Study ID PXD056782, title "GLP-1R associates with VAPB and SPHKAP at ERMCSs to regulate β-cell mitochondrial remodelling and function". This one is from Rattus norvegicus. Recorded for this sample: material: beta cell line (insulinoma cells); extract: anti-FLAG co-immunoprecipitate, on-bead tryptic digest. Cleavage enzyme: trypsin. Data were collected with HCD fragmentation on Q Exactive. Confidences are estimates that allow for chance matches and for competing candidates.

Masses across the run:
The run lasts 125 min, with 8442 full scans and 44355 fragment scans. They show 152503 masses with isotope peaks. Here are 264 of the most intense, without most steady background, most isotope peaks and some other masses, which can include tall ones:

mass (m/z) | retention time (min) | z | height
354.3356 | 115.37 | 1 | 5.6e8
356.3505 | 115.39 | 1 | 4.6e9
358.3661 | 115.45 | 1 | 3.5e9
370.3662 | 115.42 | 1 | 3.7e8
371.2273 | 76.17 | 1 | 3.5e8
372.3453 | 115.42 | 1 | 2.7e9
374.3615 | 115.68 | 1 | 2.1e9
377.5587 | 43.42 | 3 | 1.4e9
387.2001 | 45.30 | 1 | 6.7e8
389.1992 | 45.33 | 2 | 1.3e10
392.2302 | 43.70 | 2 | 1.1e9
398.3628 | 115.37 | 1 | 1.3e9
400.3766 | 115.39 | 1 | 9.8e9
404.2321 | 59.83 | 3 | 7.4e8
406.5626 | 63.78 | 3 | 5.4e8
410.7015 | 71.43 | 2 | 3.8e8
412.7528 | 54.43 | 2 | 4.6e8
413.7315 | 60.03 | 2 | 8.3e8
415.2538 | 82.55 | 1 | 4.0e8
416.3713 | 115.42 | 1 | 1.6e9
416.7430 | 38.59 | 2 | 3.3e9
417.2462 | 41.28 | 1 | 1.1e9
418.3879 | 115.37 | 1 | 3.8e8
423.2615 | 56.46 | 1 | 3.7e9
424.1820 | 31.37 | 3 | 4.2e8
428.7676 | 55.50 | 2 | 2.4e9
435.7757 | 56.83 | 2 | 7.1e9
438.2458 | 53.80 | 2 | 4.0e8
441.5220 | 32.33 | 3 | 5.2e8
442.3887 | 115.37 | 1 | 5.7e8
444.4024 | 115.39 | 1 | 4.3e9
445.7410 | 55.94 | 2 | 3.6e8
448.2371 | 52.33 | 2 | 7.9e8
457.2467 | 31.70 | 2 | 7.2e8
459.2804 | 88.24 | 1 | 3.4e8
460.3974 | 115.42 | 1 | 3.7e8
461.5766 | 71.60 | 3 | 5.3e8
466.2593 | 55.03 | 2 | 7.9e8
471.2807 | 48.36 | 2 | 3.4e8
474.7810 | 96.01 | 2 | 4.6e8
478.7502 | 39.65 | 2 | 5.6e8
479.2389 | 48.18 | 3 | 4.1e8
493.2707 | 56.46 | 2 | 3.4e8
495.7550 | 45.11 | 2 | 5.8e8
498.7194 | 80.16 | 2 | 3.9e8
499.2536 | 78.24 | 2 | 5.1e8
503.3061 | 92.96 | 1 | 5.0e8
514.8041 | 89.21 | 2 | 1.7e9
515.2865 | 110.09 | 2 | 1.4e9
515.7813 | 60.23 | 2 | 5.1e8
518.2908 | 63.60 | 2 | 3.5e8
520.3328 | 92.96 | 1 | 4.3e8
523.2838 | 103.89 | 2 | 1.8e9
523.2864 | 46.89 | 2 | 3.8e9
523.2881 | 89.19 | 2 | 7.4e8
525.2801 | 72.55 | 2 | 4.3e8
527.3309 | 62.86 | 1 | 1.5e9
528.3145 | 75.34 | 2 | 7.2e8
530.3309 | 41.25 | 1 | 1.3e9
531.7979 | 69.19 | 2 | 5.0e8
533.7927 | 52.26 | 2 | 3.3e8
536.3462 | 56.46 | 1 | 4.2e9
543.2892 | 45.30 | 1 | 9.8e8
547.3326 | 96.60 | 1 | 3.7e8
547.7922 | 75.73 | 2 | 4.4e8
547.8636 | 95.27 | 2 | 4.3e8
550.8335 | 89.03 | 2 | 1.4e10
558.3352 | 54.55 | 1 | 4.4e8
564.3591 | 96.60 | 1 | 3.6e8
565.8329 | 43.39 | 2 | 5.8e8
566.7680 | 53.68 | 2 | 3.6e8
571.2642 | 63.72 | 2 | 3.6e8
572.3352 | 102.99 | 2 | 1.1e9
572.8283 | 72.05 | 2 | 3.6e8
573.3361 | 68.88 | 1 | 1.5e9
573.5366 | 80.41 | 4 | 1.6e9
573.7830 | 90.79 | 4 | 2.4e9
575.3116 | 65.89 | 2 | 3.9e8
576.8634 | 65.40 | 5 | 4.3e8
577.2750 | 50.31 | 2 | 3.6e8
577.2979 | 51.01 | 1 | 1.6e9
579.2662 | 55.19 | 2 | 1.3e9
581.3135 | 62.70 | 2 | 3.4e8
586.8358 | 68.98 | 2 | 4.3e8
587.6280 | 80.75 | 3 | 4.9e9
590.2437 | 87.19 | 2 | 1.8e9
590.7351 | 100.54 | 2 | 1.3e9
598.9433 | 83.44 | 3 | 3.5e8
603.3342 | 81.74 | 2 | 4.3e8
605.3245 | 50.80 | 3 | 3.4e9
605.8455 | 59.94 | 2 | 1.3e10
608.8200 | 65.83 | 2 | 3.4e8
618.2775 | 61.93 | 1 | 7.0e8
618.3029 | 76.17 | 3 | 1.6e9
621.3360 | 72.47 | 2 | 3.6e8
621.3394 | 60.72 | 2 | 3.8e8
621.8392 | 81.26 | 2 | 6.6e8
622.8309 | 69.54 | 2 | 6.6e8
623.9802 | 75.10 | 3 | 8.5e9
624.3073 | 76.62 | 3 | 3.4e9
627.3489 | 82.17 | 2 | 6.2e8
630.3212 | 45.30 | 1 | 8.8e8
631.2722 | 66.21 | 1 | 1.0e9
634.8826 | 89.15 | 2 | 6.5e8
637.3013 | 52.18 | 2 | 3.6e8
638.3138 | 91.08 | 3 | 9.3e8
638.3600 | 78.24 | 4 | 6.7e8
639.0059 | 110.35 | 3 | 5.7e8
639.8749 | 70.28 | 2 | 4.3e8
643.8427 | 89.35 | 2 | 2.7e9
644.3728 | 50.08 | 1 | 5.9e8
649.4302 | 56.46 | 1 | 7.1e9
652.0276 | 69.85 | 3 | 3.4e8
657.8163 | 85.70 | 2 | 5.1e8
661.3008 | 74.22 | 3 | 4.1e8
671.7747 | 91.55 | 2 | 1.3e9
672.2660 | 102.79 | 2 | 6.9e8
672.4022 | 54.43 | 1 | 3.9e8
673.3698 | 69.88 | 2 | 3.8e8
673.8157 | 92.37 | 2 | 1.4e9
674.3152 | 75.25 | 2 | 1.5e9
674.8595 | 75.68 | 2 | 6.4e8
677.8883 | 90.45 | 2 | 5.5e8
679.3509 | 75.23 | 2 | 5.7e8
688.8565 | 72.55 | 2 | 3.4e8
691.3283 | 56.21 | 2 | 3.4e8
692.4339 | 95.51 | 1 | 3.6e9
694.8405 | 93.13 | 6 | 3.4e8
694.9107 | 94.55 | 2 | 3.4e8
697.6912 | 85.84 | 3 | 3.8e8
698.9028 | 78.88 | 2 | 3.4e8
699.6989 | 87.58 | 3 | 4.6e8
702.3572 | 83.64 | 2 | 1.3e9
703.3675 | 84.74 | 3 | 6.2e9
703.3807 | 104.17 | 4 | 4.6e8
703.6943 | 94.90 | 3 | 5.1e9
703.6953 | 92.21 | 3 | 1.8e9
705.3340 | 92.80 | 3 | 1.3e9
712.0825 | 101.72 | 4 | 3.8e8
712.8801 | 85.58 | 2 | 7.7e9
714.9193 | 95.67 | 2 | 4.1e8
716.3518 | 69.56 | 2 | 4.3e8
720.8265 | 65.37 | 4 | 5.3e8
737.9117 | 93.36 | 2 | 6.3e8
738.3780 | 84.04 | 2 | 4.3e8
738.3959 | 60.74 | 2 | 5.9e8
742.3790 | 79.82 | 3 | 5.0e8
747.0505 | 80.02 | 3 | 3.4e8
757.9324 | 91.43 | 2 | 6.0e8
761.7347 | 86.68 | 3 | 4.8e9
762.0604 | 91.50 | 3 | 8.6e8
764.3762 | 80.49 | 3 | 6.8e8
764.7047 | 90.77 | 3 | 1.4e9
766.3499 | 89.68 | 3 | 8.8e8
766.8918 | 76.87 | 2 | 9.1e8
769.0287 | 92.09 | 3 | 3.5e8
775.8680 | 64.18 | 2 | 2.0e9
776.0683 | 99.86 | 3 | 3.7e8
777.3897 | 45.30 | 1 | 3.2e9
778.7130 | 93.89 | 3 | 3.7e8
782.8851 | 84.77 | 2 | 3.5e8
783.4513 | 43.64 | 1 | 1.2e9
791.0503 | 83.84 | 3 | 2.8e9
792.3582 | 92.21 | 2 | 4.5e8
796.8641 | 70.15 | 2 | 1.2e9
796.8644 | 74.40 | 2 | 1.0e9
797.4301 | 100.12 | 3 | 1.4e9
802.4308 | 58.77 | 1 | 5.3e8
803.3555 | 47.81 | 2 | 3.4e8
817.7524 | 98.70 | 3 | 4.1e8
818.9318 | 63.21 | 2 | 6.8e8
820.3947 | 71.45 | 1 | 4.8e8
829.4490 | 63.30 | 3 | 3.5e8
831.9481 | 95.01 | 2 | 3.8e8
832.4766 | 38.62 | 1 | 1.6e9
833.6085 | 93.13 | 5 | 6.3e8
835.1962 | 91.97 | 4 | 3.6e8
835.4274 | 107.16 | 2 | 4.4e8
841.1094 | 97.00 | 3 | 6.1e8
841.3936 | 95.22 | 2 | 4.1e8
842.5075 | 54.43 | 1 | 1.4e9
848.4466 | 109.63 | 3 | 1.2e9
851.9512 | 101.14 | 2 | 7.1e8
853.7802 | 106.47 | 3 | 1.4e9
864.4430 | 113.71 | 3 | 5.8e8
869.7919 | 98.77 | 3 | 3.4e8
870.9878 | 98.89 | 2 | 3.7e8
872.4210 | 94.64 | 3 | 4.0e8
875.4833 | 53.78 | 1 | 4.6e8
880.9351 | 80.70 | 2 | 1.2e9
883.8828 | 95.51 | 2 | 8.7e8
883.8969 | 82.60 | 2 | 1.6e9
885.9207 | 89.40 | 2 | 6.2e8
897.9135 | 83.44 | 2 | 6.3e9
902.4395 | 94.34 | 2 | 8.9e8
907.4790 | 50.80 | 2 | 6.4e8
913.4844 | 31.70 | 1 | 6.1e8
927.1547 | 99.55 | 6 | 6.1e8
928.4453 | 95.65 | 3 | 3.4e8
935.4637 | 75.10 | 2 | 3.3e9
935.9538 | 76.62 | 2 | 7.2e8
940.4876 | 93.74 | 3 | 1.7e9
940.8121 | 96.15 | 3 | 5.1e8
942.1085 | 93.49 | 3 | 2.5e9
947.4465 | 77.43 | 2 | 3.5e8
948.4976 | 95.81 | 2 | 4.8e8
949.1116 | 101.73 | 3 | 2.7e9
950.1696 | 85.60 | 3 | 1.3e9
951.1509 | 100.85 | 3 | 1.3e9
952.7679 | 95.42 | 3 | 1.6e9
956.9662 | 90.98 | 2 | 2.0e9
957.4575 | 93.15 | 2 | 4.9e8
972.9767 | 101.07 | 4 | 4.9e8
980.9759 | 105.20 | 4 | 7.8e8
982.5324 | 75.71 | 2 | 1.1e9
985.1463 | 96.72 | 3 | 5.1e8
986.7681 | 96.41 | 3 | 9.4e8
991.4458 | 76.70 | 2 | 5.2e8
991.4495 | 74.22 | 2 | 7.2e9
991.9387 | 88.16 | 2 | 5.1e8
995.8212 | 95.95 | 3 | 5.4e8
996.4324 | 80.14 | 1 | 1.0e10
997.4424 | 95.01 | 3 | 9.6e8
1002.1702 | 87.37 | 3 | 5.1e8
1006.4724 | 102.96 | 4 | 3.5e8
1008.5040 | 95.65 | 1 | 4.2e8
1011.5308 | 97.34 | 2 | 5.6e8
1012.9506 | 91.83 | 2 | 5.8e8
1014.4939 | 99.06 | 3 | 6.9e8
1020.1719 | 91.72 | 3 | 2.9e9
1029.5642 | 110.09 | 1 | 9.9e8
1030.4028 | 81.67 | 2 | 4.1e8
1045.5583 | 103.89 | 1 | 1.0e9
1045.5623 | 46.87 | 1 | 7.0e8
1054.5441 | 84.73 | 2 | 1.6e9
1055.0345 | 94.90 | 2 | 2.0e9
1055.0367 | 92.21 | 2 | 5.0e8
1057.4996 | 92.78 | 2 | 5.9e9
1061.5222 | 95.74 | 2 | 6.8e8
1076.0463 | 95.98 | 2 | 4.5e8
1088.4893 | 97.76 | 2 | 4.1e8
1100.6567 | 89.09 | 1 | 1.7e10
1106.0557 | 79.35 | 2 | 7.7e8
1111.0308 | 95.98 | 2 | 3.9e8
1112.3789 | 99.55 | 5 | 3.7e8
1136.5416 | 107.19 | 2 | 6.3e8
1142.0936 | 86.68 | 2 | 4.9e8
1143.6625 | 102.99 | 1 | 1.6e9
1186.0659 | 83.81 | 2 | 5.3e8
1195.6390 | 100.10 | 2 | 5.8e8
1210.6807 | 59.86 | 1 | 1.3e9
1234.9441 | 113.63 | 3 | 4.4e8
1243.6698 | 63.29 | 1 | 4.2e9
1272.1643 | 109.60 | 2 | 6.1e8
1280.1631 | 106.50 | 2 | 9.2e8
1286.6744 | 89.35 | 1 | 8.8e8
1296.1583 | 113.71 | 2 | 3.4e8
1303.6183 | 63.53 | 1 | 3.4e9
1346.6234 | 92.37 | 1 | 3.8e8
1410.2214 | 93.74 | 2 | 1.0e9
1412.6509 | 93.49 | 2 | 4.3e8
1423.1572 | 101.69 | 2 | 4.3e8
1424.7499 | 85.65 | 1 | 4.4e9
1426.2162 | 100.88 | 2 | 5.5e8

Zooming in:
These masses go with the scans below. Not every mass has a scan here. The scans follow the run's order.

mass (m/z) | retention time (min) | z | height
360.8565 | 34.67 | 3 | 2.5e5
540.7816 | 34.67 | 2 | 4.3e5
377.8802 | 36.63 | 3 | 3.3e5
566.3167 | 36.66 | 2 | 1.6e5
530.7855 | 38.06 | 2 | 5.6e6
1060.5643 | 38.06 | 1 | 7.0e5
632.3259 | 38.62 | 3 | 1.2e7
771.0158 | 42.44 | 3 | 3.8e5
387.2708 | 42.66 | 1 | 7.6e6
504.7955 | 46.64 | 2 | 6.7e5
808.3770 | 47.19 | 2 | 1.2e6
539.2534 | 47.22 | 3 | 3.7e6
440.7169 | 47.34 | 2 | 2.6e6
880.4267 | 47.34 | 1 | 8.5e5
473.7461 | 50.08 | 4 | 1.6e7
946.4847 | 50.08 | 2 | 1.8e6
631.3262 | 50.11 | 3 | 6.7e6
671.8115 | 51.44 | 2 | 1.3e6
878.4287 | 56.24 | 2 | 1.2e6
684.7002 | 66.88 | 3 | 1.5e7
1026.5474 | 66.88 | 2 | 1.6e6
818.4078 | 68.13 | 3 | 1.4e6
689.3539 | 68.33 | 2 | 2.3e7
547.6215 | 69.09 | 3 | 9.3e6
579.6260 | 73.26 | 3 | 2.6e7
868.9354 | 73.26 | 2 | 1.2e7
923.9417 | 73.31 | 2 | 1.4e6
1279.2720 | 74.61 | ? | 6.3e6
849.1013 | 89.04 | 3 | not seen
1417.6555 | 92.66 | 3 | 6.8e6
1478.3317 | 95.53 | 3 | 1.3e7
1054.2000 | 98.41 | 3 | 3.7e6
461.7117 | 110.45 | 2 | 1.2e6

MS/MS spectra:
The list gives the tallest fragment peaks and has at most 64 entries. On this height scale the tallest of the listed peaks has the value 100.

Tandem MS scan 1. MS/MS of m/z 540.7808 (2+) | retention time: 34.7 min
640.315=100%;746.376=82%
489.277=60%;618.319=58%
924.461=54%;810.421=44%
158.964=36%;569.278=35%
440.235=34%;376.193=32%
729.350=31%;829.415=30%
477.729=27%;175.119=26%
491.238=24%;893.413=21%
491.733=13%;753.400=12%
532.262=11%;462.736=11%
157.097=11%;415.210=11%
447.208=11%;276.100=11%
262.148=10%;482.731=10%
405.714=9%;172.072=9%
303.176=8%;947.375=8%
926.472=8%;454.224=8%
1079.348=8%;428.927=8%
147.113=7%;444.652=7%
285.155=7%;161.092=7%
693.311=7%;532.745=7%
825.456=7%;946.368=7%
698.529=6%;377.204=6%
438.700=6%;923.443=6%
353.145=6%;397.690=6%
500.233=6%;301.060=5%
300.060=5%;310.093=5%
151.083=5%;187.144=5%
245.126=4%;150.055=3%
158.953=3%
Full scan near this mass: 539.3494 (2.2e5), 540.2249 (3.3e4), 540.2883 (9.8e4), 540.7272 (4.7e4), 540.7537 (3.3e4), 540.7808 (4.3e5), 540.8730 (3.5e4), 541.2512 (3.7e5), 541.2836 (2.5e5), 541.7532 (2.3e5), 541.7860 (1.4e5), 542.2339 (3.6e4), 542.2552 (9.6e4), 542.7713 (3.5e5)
Best candidate: GVNGLAEHQR
Posterior probability: 99%
Ions assigned:
y1: 175.119
y2: 303.176
y3: 440.235
y4: 569.278
y5: 640.315
y6: 753.400
y6++: 377.204
y7: 810.421
y7++: 405.714
y8: 924.461
y8++: 462.736
b2: 157.097
y8-NH3++: 454.224
parent-NH3++: 532.262
internal NGL: 285.155

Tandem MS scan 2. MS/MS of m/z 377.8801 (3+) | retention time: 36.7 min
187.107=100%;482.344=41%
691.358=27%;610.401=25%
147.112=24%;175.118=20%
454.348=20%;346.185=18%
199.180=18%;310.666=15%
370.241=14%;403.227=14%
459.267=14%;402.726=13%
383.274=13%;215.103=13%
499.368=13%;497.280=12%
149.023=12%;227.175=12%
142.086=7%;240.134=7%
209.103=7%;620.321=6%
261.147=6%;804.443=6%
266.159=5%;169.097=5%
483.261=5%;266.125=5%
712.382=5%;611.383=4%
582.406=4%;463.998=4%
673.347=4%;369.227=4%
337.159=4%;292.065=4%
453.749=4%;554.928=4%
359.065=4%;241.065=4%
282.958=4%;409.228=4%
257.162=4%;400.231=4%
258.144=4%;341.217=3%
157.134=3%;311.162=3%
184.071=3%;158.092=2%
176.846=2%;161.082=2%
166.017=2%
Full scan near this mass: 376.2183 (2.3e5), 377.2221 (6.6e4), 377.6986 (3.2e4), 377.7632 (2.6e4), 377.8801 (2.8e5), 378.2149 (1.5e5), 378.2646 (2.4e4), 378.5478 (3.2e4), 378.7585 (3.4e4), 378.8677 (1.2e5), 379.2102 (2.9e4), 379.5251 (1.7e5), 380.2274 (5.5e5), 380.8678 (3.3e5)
Best candidate: DVILAHQAHK
Posterior probability: 99%
Ions assigned:
y1: 147.112
y4: 483.261
y5: 620.321
y5++: 310.666
y6: 691.358
y6++: 346.185
y7: 804.443
y7++: 402.726
y8++: 459.267
b2: 215.103
y2-H2O: 266.159
a2: 187.107
internal IL-CO: 199.180
internal AH: 209.103
internal IL: 227.175
internal HQ: 266.125
internal AHQ: 337.159
y7++ iso1: 403.227

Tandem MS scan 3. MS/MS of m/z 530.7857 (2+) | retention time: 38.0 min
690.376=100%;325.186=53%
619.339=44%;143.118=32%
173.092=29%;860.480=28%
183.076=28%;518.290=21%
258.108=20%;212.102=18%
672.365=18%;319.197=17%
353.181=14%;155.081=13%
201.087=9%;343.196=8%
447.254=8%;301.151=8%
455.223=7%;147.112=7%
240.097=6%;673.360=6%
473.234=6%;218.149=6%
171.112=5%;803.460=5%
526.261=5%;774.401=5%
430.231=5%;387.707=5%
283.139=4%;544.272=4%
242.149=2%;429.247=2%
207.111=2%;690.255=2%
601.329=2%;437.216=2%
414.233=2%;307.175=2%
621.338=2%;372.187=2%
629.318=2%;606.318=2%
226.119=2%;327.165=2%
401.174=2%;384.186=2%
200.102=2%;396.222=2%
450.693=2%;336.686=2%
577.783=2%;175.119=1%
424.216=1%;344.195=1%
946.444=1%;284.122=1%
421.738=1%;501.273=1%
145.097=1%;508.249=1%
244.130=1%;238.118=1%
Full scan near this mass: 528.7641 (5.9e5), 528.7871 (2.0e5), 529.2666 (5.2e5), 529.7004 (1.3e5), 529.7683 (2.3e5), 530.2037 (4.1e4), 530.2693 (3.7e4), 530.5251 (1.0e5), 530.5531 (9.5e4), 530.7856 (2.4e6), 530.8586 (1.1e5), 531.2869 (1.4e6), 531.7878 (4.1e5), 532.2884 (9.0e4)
Best candidate: EAGIATAQTAK
Posterior probability: 99%
Ions assigned:
y1: 147.112
y2: 218.149
y3: 319.197
y4: 447.254
y5: 518.290
y6: 619.339
y7: 690.376
y8: 803.460
y9: 860.480
b2: 201.087
b3: 258.108
y4-H2O: 429.247
y4-NH3: 430.231
y6-H2O: 601.329
y7-H2O: 672.365
y7-H2O++: 336.686
y9-H2O++: 421.738
b2-H2O: 183.076
b3-H2O: 240.097
b4-H2O: 353.181
b5-H2O: 424.216
a2: 173.092
internal GI-CO: 143.118
internal GI: 171.112
internal AQ: 200.102
internal ATA-H2O: 226.119
internal AGI: 242.149
internal ATA: 244.130
internal TAQ-H2O: 283.139
internal TAQ: 301.151
internal GIAT: 343.196
internal ATAQ: 372.187

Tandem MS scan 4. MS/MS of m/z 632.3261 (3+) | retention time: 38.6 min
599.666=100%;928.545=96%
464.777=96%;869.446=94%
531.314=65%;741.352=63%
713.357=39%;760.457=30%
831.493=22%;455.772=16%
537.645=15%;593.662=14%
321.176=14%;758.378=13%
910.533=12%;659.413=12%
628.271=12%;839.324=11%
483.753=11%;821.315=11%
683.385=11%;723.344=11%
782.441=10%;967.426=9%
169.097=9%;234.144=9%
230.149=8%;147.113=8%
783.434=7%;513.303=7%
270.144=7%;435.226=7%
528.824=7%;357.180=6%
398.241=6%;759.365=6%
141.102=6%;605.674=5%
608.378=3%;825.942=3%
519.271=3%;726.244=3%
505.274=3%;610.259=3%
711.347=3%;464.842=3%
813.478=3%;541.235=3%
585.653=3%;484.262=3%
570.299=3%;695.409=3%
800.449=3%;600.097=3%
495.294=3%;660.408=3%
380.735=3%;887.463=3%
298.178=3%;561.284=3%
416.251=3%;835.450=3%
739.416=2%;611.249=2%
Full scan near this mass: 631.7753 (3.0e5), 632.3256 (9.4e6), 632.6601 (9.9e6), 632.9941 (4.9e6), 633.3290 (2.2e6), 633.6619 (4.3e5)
Best candidate: ADS(ph)RESLKPATKPLSSK
Posterior probability: 75%
Runners-up: ADSRES(ph)LKPATKPLSSK, 5%
Ions assigned, assuming the first:
y1: 147.113
y2: 234.144
y3: 321.176
y5: 531.314
y6: 659.413
y7: 760.457
y7++: 380.735
y8: 831.493
y8++: 416.251
y9: 928.545
y9++: 464.777
y10++: 528.824
b6: 726.244
b7: 839.324
b8: 967.426
y5-H2O: 513.303
y8-H2O: 813.478
y9-H2O: 910.533
y9-H2O++: 455.772
b5-H3PO4: 541.235
b6-H3PO4: 628.271
b7-H3PO4: 741.352
b7-H2O: 821.315
b8-H3PO4: 869.446
b8-H3PO4++: 435.226
b9-H3PO4++: 483.753
b10-H3PO4++: 519.271
b16-H3PO4++: 825.942
parent-H3PO4+++: 599.666
internal PA-CO: 141.102
internal PA: 169.097
internal TK: 230.149
internal PAT: 270.144
internal PLS: 298.178
internal KPAT: 398.241
internal PATKP: 495.294
internal PATKPL: 608.378

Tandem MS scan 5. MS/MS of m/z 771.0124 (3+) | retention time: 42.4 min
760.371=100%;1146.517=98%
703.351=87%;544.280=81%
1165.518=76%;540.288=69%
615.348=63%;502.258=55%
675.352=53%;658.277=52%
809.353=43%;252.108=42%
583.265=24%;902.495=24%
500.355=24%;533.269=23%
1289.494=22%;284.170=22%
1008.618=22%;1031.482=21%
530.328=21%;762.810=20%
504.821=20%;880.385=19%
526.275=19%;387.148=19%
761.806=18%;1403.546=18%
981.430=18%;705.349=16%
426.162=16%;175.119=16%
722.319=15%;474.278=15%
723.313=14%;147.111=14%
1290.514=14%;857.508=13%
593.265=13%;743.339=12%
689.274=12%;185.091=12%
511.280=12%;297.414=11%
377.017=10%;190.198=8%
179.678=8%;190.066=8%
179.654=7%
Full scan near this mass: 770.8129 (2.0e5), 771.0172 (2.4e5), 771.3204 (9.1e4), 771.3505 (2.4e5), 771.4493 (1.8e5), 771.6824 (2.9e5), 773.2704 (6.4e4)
Best candidate: RTGGPAYGPSSDPSTASETESEK
Posterior probability: 90%
Ions assigned:
y1: 147.111
y6: 722.319
y7: 809.353
y8: 880.385
y9: 981.430
y11: 1165.518
y11++: 583.265
b6: 540.288
b7: 703.351
b8: 760.371
b11: 1031.482
b12: 1146.517
b8-NH3: 743.339
a7: 675.352
internal PS: 185.091
internal PSSD: 387.148

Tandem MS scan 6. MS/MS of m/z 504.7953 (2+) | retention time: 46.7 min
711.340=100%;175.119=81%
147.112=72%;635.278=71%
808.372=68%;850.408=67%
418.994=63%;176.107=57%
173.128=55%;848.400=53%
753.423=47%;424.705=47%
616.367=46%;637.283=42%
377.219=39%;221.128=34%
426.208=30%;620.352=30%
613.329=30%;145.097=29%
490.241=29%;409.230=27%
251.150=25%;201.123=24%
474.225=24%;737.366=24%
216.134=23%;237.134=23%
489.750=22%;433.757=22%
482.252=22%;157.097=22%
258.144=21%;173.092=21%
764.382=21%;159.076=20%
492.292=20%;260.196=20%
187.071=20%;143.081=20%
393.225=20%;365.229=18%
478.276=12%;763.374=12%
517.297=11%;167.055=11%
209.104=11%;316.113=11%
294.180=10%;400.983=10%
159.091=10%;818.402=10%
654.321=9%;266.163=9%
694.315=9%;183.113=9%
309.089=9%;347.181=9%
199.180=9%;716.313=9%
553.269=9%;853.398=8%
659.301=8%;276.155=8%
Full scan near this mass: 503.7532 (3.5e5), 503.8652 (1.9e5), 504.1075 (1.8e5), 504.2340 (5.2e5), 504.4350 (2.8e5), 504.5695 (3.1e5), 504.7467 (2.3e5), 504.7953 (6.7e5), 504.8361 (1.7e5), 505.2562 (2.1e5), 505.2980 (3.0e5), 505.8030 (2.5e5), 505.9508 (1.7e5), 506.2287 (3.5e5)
Best candidate: AALHVQLEK
Posterior probability: 99%
Ions assigned:
y1: 147.112
y2: 276.155
y4: 517.297
y5: 616.367
y6: 753.423
y6++: 377.219
y7++: 433.757
b2: 143.081
b4: 393.225
b5: 492.292
b6: 620.352
y2-H2O: 258.144
a4: 365.229
internal LHVQ: 478.276

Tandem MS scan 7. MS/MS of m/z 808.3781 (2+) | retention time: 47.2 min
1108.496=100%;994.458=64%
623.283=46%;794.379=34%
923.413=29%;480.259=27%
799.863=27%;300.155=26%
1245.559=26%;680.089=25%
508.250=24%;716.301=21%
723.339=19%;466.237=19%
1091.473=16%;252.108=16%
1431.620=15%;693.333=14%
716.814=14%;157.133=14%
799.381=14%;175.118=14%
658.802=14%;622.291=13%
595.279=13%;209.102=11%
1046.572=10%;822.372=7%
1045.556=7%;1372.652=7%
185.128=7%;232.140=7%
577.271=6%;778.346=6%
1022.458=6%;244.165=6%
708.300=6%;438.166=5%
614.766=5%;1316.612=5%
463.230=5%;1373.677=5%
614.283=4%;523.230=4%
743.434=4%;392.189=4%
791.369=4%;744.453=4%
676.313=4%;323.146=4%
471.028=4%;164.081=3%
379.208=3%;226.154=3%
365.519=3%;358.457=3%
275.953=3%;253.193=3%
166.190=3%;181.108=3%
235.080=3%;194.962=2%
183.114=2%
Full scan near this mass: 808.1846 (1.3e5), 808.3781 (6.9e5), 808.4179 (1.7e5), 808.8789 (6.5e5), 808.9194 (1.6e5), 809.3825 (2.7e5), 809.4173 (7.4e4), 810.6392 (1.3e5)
Best candidate: AIDAHNAEAQESFGR
Posterior probability: 99%
Ions assigned:
y1: 175.118
y2: 232.140
y3: 379.208
y4: 466.237
y5: 595.279
y6: 723.339
y7: 794.379
y8: 923.413
y9: 994.458
y10: 1108.496
y11: 1245.559
y11++: 623.283
y12++: 658.802
y13: 1431.620
b2: 185.128
b3: 300.155
b5: 508.250
b6: 622.291
b7: 693.333
b8: 822.372
y5-H2O: 577.271
y10-NH3: 1091.473
y11-H2O++: 614.283
y11-NH3++: 614.766
a2: 157.133
a5: 480.259
parent-NH3++: 799.863
internal AH-CO: 181.108
internal AH: 209.102
internal HN: 252.108
internal AHN: 323.146

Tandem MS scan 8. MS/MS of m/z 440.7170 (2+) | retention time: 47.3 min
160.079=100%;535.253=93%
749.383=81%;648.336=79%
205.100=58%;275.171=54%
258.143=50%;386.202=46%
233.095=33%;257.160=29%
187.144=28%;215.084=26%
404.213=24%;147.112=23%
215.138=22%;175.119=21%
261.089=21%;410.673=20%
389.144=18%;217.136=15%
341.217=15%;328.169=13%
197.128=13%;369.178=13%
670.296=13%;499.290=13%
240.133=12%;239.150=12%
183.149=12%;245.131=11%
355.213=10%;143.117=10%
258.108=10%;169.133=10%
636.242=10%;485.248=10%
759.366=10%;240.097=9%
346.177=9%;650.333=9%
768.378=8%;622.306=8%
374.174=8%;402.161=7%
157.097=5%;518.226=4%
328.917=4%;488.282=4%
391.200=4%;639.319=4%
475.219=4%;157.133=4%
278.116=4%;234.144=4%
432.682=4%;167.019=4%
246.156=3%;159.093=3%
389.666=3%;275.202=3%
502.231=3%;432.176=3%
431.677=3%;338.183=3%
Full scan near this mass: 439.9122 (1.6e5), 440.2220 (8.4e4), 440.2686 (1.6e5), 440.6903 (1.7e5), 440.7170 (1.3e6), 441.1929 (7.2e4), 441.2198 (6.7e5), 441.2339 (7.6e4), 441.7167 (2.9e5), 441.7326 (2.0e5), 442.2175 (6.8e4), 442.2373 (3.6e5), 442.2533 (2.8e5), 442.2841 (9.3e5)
Best candidate: MTIMEQK
Posterior probability: 99%
Ions assigned:
y1: 147.112
y2: 275.171
y3: 404.213
y4: 535.253
y5: 648.336
y6: 749.383
b2: 233.095
b3: 346.177
y2-H2O: 257.160
y2-NH3: 258.143
y3-H2O: 386.202
y4-NH3: 518.226
b2-H2O: 215.084
b3-H2O: 328.169
a2: 205.100
internal TI-CO: 187.144
internal TI-H2O: 197.128
internal TI: 215.138
internal IM-CO: 217.136
internal EQ-H2O: 240.097
internal IM: 245.131
internal EQ: 258.108
internal ME: 261.089
internal IME: 374.174
internal MEQ: 389.144
internal TIME: 475.219
internal IMEQ: 502.231

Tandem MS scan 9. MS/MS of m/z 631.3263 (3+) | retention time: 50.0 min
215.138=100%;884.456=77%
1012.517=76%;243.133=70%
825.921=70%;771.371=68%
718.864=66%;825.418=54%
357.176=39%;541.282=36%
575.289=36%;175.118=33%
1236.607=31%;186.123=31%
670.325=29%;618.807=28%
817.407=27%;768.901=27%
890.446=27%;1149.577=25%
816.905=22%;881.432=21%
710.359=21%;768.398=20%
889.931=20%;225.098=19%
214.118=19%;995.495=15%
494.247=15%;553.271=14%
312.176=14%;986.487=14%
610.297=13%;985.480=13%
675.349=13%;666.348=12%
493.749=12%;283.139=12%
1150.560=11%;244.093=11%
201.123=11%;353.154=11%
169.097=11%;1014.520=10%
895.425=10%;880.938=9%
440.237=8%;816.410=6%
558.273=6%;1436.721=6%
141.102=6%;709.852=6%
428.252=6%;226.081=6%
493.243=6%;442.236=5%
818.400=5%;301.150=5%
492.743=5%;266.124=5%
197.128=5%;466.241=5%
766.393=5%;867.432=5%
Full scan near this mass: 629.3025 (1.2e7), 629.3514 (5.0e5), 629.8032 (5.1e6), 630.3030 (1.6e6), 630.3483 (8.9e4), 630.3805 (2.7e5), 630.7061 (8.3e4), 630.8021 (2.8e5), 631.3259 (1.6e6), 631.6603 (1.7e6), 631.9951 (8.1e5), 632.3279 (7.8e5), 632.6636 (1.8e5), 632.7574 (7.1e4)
Best candidate: LENVSLSHQLTETQHR
Posterior probability: 99%
Ions assigned:
y1: 175.118
y2: 312.176
y3: 440.237
y4: 541.282
y5: 670.325
y6: 771.371
y7: 884.456
y8: 1012.517
y9: 1149.577
y9++: 575.289
y10: 1236.607
y10++: 618.807
y11++: 675.349
y12: 1436.721
y12++: 718.864
y13++: 768.398
y14++: 825.418
b2: 243.133
b3: 357.176
y7-NH3: 867.432
y8-NH3: 995.495
y10-NH3++: 610.297
y11-H2O++: 666.348
y12-H2O++: 709.852
y14-H2O++: 816.410
y14-NH3++: 816.905
y15-H2O++: 880.938
y15-NH3++: 881.432
a2: 215.138
internal NV-CO: 186.123
internal SL: 201.123
internal NV: 214.118
internal SH: 225.098
internal EN-H2O: 226.081
internal EN: 244.093
internal HQ: 266.124
internal NVS-H2O: 283.139
internal NVS: 301.150
internal SHQ: 353.154
internal LSHQ: 466.241
y13++ iso1: 768.901
y14-NH3++ iso1: 817.407
y14++ iso1: 825.921

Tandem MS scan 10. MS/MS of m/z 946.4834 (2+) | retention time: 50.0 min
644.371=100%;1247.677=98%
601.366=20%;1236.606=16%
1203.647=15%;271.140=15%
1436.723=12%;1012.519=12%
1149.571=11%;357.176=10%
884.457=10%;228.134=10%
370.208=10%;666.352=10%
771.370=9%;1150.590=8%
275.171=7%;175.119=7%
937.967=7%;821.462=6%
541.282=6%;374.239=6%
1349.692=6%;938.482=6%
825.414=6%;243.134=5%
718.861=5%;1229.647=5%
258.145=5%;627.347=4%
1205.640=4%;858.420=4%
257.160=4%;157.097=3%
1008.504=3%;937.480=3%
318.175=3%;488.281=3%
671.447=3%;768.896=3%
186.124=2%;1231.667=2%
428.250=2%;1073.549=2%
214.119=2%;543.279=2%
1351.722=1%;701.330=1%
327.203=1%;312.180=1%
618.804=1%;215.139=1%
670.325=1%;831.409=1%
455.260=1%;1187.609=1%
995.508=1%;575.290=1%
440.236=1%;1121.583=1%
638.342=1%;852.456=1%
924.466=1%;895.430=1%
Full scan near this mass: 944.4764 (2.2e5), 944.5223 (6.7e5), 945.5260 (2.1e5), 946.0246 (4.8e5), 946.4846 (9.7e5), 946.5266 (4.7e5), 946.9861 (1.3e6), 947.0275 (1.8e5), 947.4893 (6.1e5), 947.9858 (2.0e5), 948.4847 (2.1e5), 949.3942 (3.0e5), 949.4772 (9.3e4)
Same neutral mass as scan 9, at another charge and at about the same time. Shared peaks include scan 9's y8, y9, y9++, y10, y10++, y12, y12++ and y14++.
Best candidate: LENVSLSHQLTETQHR
Posterior probability: 99%
Ions assigned:
y1: 175.119
y2: 312.180
y3: 440.236
y4: 541.282
y5: 670.325
y6: 771.370
y7: 884.457
y8: 1012.519
y9: 1149.571
y9++: 575.290
y10: 1236.606
y10++: 618.804
y11: 1349.692
y12: 1436.723
y12++: 718.861
y14++: 825.414
b2: 243.134
b3: 357.176
b5: 543.279
b9: 1008.504
b10: 1121.583
y11-H2O++: 666.352
b6-H2O: 638.342
a2: 215.139
parent-H2O++: 937.480
parent-NH3++: 937.967

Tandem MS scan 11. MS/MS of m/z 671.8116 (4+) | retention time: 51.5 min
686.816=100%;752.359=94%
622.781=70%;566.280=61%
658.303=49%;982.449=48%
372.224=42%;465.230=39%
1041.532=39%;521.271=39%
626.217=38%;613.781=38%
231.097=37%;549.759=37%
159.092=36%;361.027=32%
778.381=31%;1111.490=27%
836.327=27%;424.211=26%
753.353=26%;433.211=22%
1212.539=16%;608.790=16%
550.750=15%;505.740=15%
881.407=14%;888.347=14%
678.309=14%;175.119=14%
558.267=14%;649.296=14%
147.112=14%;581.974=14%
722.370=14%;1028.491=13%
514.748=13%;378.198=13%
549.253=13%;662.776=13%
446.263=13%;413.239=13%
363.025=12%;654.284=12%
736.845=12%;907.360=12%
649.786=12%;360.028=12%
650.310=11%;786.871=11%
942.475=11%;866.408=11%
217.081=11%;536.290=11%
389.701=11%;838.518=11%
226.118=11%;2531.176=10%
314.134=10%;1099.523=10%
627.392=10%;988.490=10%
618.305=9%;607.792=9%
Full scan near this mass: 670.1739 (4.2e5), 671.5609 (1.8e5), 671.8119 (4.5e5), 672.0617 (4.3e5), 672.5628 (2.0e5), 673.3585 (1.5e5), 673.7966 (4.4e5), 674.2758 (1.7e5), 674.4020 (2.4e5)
Best candidate: RIEHNQSYSEAGVTETEWTSGSSK at M+1
Posterior probability: 99%
Ions assigned:
y1: 147.112
y4: 378.198
y5: 465.230
y6: 566.280
y7: 752.359
y8: 881.407
y9: 982.449
y10: 1111.490
y11: 1212.539
b4: 536.290
b6: 778.381
b6++: 389.701
b7++: 433.211
b8: 1028.491
b8++: 514.748
b9++: 558.267
b10++: 622.781
b11++: 658.303
b12++: 686.816
b14++: 786.871
y6-NH3: 549.253
b7-H2O++: 424.211
b8-H2O++: 505.740
b9-NH3++: 549.759
b10-H2O++: 613.781
b11-H2O++: 649.296
b11-NH3++: 649.786
b12-NH3++: 678.309
internal SE: 217.081
internal TE: 231.097
W immonium: 159.092

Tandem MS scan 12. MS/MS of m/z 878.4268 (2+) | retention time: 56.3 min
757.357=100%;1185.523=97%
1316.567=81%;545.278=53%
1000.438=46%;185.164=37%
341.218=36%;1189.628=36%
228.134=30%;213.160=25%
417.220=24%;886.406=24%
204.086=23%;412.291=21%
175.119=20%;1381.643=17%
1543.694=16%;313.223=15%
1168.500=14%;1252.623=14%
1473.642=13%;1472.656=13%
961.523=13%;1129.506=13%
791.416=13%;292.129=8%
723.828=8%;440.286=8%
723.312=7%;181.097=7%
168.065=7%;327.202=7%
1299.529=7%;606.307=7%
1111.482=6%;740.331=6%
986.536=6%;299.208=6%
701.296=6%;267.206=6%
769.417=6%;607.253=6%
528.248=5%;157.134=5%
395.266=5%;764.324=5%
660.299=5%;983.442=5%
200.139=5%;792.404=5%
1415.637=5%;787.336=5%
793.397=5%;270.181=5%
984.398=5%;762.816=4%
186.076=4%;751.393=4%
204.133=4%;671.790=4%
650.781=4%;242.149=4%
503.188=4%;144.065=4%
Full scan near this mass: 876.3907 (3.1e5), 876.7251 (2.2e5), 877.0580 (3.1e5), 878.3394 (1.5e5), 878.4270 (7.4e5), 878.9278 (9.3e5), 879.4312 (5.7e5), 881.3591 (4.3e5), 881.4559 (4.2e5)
Best candidate: LVAGVMGQNEPDQGGQR
Posterior probability: 99%
Ions assigned:
y1: 175.119
y4: 417.220
y5: 545.278
y6: 660.299
y7: 757.357
y8: 886.406
y9: 1000.438
y11: 1185.523
y12: 1316.567
y13: 1415.637
y14: 1472.656
y15: 1543.694
b2: 213.160
b4: 341.218
b5: 440.286
y5-NH3: 528.248
y7-NH3: 740.331
y10-NH3: 1111.482
y11-NH3: 1168.500
y12-NH3: 1299.529
a2: 185.164
a4: 313.223
a5: 412.291
internal VAG: 228.134
internal VAGV: 327.202

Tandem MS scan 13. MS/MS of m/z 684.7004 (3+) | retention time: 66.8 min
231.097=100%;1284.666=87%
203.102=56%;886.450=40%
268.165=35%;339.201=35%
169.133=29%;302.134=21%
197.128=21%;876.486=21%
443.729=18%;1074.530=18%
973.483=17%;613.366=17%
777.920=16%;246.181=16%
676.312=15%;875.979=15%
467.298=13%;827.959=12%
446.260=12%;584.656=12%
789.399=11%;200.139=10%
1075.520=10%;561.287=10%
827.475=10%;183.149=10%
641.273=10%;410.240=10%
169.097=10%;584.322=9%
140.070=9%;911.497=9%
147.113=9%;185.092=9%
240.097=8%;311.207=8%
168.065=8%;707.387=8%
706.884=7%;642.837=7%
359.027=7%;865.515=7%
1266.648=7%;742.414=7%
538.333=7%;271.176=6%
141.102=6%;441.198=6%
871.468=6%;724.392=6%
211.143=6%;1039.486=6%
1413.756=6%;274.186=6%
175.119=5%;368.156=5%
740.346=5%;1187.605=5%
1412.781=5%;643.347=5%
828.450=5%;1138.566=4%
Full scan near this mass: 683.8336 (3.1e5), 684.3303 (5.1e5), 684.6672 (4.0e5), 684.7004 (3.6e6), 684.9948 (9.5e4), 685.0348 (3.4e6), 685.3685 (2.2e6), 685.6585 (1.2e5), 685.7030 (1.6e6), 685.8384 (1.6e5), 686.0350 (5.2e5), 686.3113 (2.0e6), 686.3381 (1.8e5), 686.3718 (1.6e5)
Best candidate: TEAPVAAKPLTSPLDDAEVK
Posterior probability: 99%
Ions assigned:
y1: 147.113
y2: 246.181
y4: 446.260
y5: 561.287
y6: 676.312
y7: 789.399
y8: 886.450
y8++: 443.729
y9: 973.483
y10: 1074.530
y11: 1187.605
y12: 1284.666
y12++: 642.837
y13++: 706.884
y15++: 777.920
y17++: 875.979
y17+++: 584.322
y18++: 911.497
b2: 231.097
b3: 302.134
y12-H2O: 1266.648
a2: 203.102
internal AP-CO: 141.102
internal AP: 169.097
internal PV-CO: 169.133
internal PL-CO: 183.149
internal SP: 185.092
internal PV: 197.128
internal AK: 200.139
internal PL: 211.143
internal APV: 268.165
internal AAK: 271.176
internal APVA: 339.201
internal PLDD: 441.198
internal PVAAK: 467.298
internal PLDDAE: 641.273
y17+++ iso1: 584.656
y13++ iso1: 707.387
y17++ iso1: 876.486

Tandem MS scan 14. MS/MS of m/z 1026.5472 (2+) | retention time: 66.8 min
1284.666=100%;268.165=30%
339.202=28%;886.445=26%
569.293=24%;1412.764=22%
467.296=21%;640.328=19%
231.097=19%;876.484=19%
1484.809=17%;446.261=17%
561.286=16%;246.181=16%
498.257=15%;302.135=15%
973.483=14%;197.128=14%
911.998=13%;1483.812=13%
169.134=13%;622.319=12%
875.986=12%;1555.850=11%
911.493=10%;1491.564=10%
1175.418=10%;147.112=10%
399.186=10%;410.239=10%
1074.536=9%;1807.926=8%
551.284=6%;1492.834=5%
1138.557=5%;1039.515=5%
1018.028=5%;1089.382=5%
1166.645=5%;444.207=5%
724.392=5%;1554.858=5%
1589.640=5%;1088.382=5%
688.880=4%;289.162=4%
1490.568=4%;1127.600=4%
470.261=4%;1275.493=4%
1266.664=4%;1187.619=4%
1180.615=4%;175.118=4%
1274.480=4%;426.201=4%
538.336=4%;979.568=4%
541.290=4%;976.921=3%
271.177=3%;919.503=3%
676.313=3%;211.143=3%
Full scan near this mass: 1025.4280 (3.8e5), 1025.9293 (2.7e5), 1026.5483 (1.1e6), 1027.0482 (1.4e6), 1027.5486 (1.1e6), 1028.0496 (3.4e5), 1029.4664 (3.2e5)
Same neutral mass as scan 13, in a different charge state and at about the same time. Shared peaks include that scan's y6, y8, y9, y10, y11, y12, y17++ and y18++.
Best candidate: TEAPVAAKPLTSPLDDAEVK
Posterior probability: 99%
Ions assigned:
y1: 147.112
y2: 246.181
y4: 446.261
y5: 561.286
y6: 676.313
y8: 886.445
y9: 973.483
y10: 1074.536
y11: 1187.619
y12: 1284.666
y13: 1412.764
y14: 1483.812
y15: 1554.858
y17++: 875.986
y18++: 911.493
b2: 231.097
b3: 302.135
b4: 399.186
b5: 498.257
b6: 569.293
b7: 640.328
b12: 1166.645
y12-H2O: 1266.664
b6-H2O: 551.284
b7-H2O: 622.319
a5: 470.261
parent-NH3++: 1018.028
internal PV-CO: 169.134
internal PV: 197.128
internal PL: 211.143
internal APV: 268.165
internal AAK: 271.177
internal APVA: 339.202
internal PVAAK: 467.296
y17++ iso1: 876.484
y18++ iso1: 911.998
y14 iso1: 1484.809

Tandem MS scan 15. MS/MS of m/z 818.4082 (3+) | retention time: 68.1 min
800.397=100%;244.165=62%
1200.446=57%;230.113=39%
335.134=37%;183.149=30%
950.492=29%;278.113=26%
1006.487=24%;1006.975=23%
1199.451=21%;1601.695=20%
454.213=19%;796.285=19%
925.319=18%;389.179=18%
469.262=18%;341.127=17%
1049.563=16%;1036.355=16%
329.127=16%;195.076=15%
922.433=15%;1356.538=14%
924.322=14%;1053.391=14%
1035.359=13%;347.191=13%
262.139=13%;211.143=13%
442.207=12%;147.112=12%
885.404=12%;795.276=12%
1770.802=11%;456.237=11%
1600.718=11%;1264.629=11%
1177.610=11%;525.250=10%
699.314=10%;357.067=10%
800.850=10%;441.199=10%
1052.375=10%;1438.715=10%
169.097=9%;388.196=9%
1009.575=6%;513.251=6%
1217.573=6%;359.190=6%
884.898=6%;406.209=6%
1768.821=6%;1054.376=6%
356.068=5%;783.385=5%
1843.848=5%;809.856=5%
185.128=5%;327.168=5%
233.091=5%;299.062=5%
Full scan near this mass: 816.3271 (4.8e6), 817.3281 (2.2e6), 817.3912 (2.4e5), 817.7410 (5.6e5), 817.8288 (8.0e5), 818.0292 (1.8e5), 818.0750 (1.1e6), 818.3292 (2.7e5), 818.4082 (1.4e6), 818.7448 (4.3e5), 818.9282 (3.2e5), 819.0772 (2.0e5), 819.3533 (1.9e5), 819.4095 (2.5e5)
Best candidate: TQPIPAPVEDSVSNTMEAKPDPK at M+2
Posterior probability: 90%
Ions assigned:
y1: 147.112
y2: 244.165
y3: 359.190
y4: 456.237
y11: 1217.573
y17: 1843.848
y17++: 922.433
y19++: 1006.487
b2: 230.113
b3: 327.168

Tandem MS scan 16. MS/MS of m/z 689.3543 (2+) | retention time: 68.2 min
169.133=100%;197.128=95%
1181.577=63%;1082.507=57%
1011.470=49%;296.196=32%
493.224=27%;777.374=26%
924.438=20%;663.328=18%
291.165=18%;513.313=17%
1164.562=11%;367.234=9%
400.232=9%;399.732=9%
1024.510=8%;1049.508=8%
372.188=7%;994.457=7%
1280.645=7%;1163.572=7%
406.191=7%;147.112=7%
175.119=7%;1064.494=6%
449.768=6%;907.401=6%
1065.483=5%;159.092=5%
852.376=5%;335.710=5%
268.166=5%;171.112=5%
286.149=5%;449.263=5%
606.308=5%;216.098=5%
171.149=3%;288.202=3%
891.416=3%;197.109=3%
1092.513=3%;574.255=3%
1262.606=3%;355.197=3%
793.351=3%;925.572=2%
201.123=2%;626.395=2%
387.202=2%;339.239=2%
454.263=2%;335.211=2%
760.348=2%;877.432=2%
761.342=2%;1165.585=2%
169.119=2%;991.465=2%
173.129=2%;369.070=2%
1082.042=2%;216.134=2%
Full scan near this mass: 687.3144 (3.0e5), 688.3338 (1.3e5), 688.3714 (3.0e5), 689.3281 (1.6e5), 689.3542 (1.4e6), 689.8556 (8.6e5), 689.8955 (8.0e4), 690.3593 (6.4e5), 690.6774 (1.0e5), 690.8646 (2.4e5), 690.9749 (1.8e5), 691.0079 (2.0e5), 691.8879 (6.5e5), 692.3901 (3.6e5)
Best candidate: PVVASFNGLSDGSK
Posterior probability: 99%
Ions assigned:
y1: 147.112
y3: 291.165
y4: 406.191
y5: 493.224
y6: 606.308
y7: 663.328
y8: 777.374
y9: 924.438
y10: 1011.470
y11: 1082.507
y12: 1181.577
y13: 1280.645
b2: 197.128
b3: 296.196
b4: 367.234
b5: 454.263
y2-H2O: 216.134
y8-NH3: 760.348
y11-H2O: 1064.494
y11-NH3: 1065.483
y12-H2O: 1163.572
a2: 169.133
a4: 339.239
internal VA: 171.112
internal LS-CO: 173.129
internal LS: 201.123
internal NGLS: 372.188

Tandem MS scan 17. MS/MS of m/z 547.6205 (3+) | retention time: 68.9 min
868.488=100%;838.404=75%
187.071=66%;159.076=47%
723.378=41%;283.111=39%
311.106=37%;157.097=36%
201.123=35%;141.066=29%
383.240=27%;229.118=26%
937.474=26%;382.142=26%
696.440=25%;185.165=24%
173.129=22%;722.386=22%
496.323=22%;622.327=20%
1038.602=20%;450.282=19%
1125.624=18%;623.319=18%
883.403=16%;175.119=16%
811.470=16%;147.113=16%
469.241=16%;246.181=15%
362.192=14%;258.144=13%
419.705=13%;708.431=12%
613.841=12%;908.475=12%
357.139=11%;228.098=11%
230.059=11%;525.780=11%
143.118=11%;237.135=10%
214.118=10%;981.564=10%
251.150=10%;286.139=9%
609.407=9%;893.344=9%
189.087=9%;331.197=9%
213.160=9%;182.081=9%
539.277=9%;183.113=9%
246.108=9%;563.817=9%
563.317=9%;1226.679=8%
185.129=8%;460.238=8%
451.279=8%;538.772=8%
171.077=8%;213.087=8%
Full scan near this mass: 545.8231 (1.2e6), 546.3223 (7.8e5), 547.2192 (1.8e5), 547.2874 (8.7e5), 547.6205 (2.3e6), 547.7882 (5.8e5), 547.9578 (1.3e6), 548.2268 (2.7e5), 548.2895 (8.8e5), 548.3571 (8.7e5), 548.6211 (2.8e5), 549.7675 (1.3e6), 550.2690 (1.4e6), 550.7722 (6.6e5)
Best candidate: GEVETSGIGDSILHVK
Posterior probability: 99%
Ions assigned:
y1: 147.113
y2: 246.181
y3: 383.240
y4: 496.323
y5: 609.407
y6: 696.440
y7: 811.470
y8: 868.488
y9: 981.564
y10: 1038.602
y11: 1125.624
y11++: 563.317
y12: 1226.679
y12++: 613.841
b2: 187.071
b3: 286.139
a2: 159.076
a3: 258.144
internal TSG-H2O: 228.098
internal TSG: 246.108
y11++ iso1: 563.817

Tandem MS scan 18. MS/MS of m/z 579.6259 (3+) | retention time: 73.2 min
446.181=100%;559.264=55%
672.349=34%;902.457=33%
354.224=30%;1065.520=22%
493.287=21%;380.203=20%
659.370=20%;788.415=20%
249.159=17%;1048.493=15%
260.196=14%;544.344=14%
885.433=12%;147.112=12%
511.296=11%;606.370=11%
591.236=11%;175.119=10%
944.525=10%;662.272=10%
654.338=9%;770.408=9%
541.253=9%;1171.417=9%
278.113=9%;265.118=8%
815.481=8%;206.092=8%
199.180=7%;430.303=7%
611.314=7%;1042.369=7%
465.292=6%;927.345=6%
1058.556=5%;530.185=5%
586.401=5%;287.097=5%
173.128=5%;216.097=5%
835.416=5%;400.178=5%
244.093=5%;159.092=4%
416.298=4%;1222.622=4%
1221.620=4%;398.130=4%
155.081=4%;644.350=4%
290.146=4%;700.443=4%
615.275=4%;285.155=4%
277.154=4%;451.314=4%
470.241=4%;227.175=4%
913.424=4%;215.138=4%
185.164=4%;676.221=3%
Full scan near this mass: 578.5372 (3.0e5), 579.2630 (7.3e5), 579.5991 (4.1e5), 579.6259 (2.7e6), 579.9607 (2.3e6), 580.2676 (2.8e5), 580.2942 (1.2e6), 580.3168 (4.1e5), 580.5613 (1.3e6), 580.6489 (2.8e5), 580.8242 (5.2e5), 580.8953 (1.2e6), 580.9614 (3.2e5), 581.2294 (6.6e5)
Best candidate: RGPC(diox)IIYNEDNGIIK
Posterior probability: 85%
Ions assigned:
y1: 147.112
y2: 260.196
y4: 430.303
y5: 544.344
y6: 659.370
y7: 788.415
y8: 902.457
y9: 1065.520
b4: 446.181
b5: 559.264
b6: 672.349
b7: 835.416
y7-H2O: 770.408
y8-NH3: 885.433
y9-NH3: 1048.493
b5-H2O: 541.253
b6-H2O: 654.338
a6: 644.350
internal GP: 155.081
internal II-CO: 199.180
internal NE-CO: 216.097
internal II: 227.175
internal NE: 244.093
internal IY-CO: 249.159
internal IY: 277.154
internal YN: 278.113
internal NGI: 285.155
internal DNG: 287.097

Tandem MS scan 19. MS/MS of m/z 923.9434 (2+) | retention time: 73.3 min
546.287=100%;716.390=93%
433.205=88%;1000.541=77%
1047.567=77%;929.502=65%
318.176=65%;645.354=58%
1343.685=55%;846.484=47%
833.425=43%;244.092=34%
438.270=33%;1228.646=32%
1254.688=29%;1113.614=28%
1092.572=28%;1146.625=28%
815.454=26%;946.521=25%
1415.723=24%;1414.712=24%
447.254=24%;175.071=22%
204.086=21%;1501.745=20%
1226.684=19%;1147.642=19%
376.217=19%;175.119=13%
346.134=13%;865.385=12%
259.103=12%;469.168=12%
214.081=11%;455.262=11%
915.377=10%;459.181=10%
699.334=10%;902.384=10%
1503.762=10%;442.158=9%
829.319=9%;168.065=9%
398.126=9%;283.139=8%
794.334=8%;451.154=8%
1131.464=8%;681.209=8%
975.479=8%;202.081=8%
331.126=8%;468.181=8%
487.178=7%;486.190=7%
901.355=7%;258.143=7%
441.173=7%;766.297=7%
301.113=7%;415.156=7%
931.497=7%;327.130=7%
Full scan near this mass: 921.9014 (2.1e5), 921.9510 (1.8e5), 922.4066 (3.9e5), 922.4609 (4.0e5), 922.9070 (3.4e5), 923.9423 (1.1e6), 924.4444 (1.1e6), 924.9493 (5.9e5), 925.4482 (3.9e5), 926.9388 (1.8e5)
Best candidate: SSGNSADDLANVAVIDGNK
Posterior probability: 99%
Ions assigned:
y3: 318.176
y4: 433.205
y5: 546.287
y6: 645.354
y7: 716.390
y8: 815.454
y9: 929.502
y10: 1000.541
y11: 1113.614
y12: 1228.646
y13: 1343.685
y14: 1414.712
y15: 1501.745
b2: 175.071
b4: 346.134
b3-H2O: 214.081
b5-H2O: 415.156
b6-H2O: 486.190
b6-NH3: 487.178
b9-H2O: 829.319
b10-NH3: 901.355
internal NS: 202.081
internal SGN: 259.103
y14 iso1: 1415.723

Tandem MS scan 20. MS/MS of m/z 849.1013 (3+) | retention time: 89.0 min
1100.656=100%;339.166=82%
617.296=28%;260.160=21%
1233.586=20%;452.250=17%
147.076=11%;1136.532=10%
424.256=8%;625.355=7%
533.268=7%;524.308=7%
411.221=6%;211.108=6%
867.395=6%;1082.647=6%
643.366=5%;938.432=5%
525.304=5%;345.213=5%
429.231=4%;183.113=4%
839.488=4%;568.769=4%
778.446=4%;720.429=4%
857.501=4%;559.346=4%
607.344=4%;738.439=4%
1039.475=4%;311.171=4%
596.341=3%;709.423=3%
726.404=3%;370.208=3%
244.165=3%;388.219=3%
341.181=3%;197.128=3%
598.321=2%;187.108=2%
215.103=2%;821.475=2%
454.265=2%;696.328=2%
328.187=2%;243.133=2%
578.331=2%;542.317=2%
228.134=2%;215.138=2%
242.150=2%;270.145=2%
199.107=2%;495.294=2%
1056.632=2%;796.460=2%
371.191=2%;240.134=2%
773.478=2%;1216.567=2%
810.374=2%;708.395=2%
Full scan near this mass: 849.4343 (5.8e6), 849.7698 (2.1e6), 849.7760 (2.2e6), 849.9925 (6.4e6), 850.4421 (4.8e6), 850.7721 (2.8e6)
Best candidate: TPAALAALSLTGSGTPPTAGNYPSSSR
Posterior probability: 99%
Ions assigned:
y5: 533.268
y6: 696.328
y7: 810.374
y8: 867.395
y9: 938.432
y10: 1039.475
y11: 1136.532
y11++: 568.769
y12: 1233.586
y12++: 617.296
b2: 199.107
b3: 270.145
b4: 341.181
b5: 454.265
b6: 525.304
b7: 596.341
b8: 709.423
b9: 796.460
y12-NH3: 1216.567
b7-H2O: 578.331
b9-H2O: 778.446
a3: 242.150
internal PAA: 240.134
internal PAALA: 424.256
internal PAALAA: 495.294

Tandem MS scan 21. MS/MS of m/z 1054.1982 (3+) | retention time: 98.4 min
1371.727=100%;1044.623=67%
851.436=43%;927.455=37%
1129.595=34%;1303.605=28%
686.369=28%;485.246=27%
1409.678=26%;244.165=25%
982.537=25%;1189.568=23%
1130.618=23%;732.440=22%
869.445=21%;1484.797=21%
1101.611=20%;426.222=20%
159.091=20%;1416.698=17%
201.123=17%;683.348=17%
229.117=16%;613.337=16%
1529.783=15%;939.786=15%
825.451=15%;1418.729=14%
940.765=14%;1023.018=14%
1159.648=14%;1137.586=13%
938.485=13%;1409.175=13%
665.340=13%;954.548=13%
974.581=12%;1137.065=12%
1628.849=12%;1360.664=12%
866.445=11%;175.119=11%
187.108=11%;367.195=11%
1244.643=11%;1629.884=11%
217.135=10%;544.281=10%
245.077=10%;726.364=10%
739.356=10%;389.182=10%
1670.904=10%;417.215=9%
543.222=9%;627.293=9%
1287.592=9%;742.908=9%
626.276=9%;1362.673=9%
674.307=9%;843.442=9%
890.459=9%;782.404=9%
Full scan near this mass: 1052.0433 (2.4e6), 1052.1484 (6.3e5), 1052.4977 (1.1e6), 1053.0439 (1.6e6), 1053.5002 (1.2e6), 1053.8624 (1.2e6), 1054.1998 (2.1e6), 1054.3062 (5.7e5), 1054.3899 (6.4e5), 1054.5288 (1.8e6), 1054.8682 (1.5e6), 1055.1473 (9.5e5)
Best candidate: VSIDEETLEVGDCVSVIPDDPSKPLYLAR at M+1
Posterior probability: 90%
Ions assigned:
y1: 175.119
y6: 732.440
y9: 1044.623
y10: 1159.648
y12: 1371.727
y12++: 686.369
y13: 1484.797
y13++: 742.908
y15: 1670.904
y19++: 1023.018
y21++: 1137.065
b2: 187.108
b12: 1287.592
internal CVSV: 389.182

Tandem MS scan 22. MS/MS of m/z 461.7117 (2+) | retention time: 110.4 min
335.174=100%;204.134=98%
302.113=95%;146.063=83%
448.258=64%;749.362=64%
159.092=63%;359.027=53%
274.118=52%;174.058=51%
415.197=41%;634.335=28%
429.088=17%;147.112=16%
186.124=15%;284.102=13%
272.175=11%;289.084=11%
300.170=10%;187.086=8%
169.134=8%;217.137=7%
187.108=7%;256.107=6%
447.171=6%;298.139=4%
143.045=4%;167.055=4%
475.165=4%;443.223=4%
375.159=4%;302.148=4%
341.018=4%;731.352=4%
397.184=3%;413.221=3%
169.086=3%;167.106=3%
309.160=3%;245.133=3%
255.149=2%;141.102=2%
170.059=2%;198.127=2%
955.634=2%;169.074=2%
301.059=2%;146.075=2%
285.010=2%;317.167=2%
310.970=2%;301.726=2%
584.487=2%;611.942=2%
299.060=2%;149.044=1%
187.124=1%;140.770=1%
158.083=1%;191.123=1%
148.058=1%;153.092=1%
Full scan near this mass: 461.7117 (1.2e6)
Best candidate: (ac)-MDWLMGK
Posterior probability: 99%
Ions assigned:
y1: 147.112
y2: 204.134
y3: 335.174
y4: 448.258
y5: 634.335
y6: 749.362
b1: 174.058
b2: 289.084
b3: 475.165
y2-H2O: 186.124
y2-NH3: 187.108
y5-NH3++: 309.160
y6-H2O: 731.352
a1: 146.063
a3: 447.171
internal LM-CO: 217.137
internal LM: 245.133
internal WL-CO: 272.175
internal DW-CO: 274.118
internal WL: 300.170
internal DW: 302.113
internal DWL: 415.197
W immonium: 159.092

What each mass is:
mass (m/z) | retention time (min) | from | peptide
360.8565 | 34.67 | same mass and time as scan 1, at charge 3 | GVNGLAEHQR
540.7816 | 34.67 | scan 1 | GVNGLAEHQR
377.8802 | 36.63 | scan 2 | DVILAHQAHK
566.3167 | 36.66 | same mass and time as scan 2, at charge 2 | DVILAHQAHK
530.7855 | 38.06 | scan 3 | EAGIATAQTAK
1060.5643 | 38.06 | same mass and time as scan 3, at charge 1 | EAGIATAQTAK
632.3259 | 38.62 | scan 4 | ADS(ph)RESLKPATKPLSSK (site uncertain)
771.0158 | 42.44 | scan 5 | RTGGPAYGPSSDPSTASETESEK
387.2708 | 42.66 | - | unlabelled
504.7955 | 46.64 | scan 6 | AALHVQLEK
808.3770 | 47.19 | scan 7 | AIDAHNAEAQESFGR
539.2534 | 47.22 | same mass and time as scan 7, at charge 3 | AIDAHNAEAQESFGR
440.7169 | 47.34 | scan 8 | MTIMEQK
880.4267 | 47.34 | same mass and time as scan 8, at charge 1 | MTIMEQK
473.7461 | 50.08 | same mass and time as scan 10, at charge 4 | LENVSLSHQLTETQHR
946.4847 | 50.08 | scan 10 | LENVSLSHQLTETQHR
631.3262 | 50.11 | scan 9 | LENVSLSHQLTETQHR
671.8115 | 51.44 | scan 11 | RIEHNQSYSEAGVTETEWTSGSSK at M+1
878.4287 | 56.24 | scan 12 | LVAGVMGQNEPDQGGQR
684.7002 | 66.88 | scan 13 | TEAPVAAKPLTSPLDDAEVK
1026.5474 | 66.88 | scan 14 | TEAPVAAKPLTSPLDDAEVK
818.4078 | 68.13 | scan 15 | TQPIPAPVEDSVSNTMEAKPDPK at M+2
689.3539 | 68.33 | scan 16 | PVVASFNGLSDGSK
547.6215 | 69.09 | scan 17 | GEVETSGIGDSILHVK
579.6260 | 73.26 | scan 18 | RGPC(diox)IIYNEDNGIIK
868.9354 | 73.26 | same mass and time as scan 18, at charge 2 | RGPC(diox)IIYNEDNGIIK
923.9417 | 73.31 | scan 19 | SSGNSADDLANVAVIDGNK
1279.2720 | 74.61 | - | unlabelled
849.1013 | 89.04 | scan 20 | TPAALAALSLTGSGTPPTAGNYPSSSR
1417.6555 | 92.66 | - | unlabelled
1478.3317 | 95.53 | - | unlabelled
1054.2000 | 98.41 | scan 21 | VSIDEETLEVGDCVSVIPDDPSKPLYLAR at M+1
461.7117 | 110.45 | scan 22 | (ac)-MDWLMGK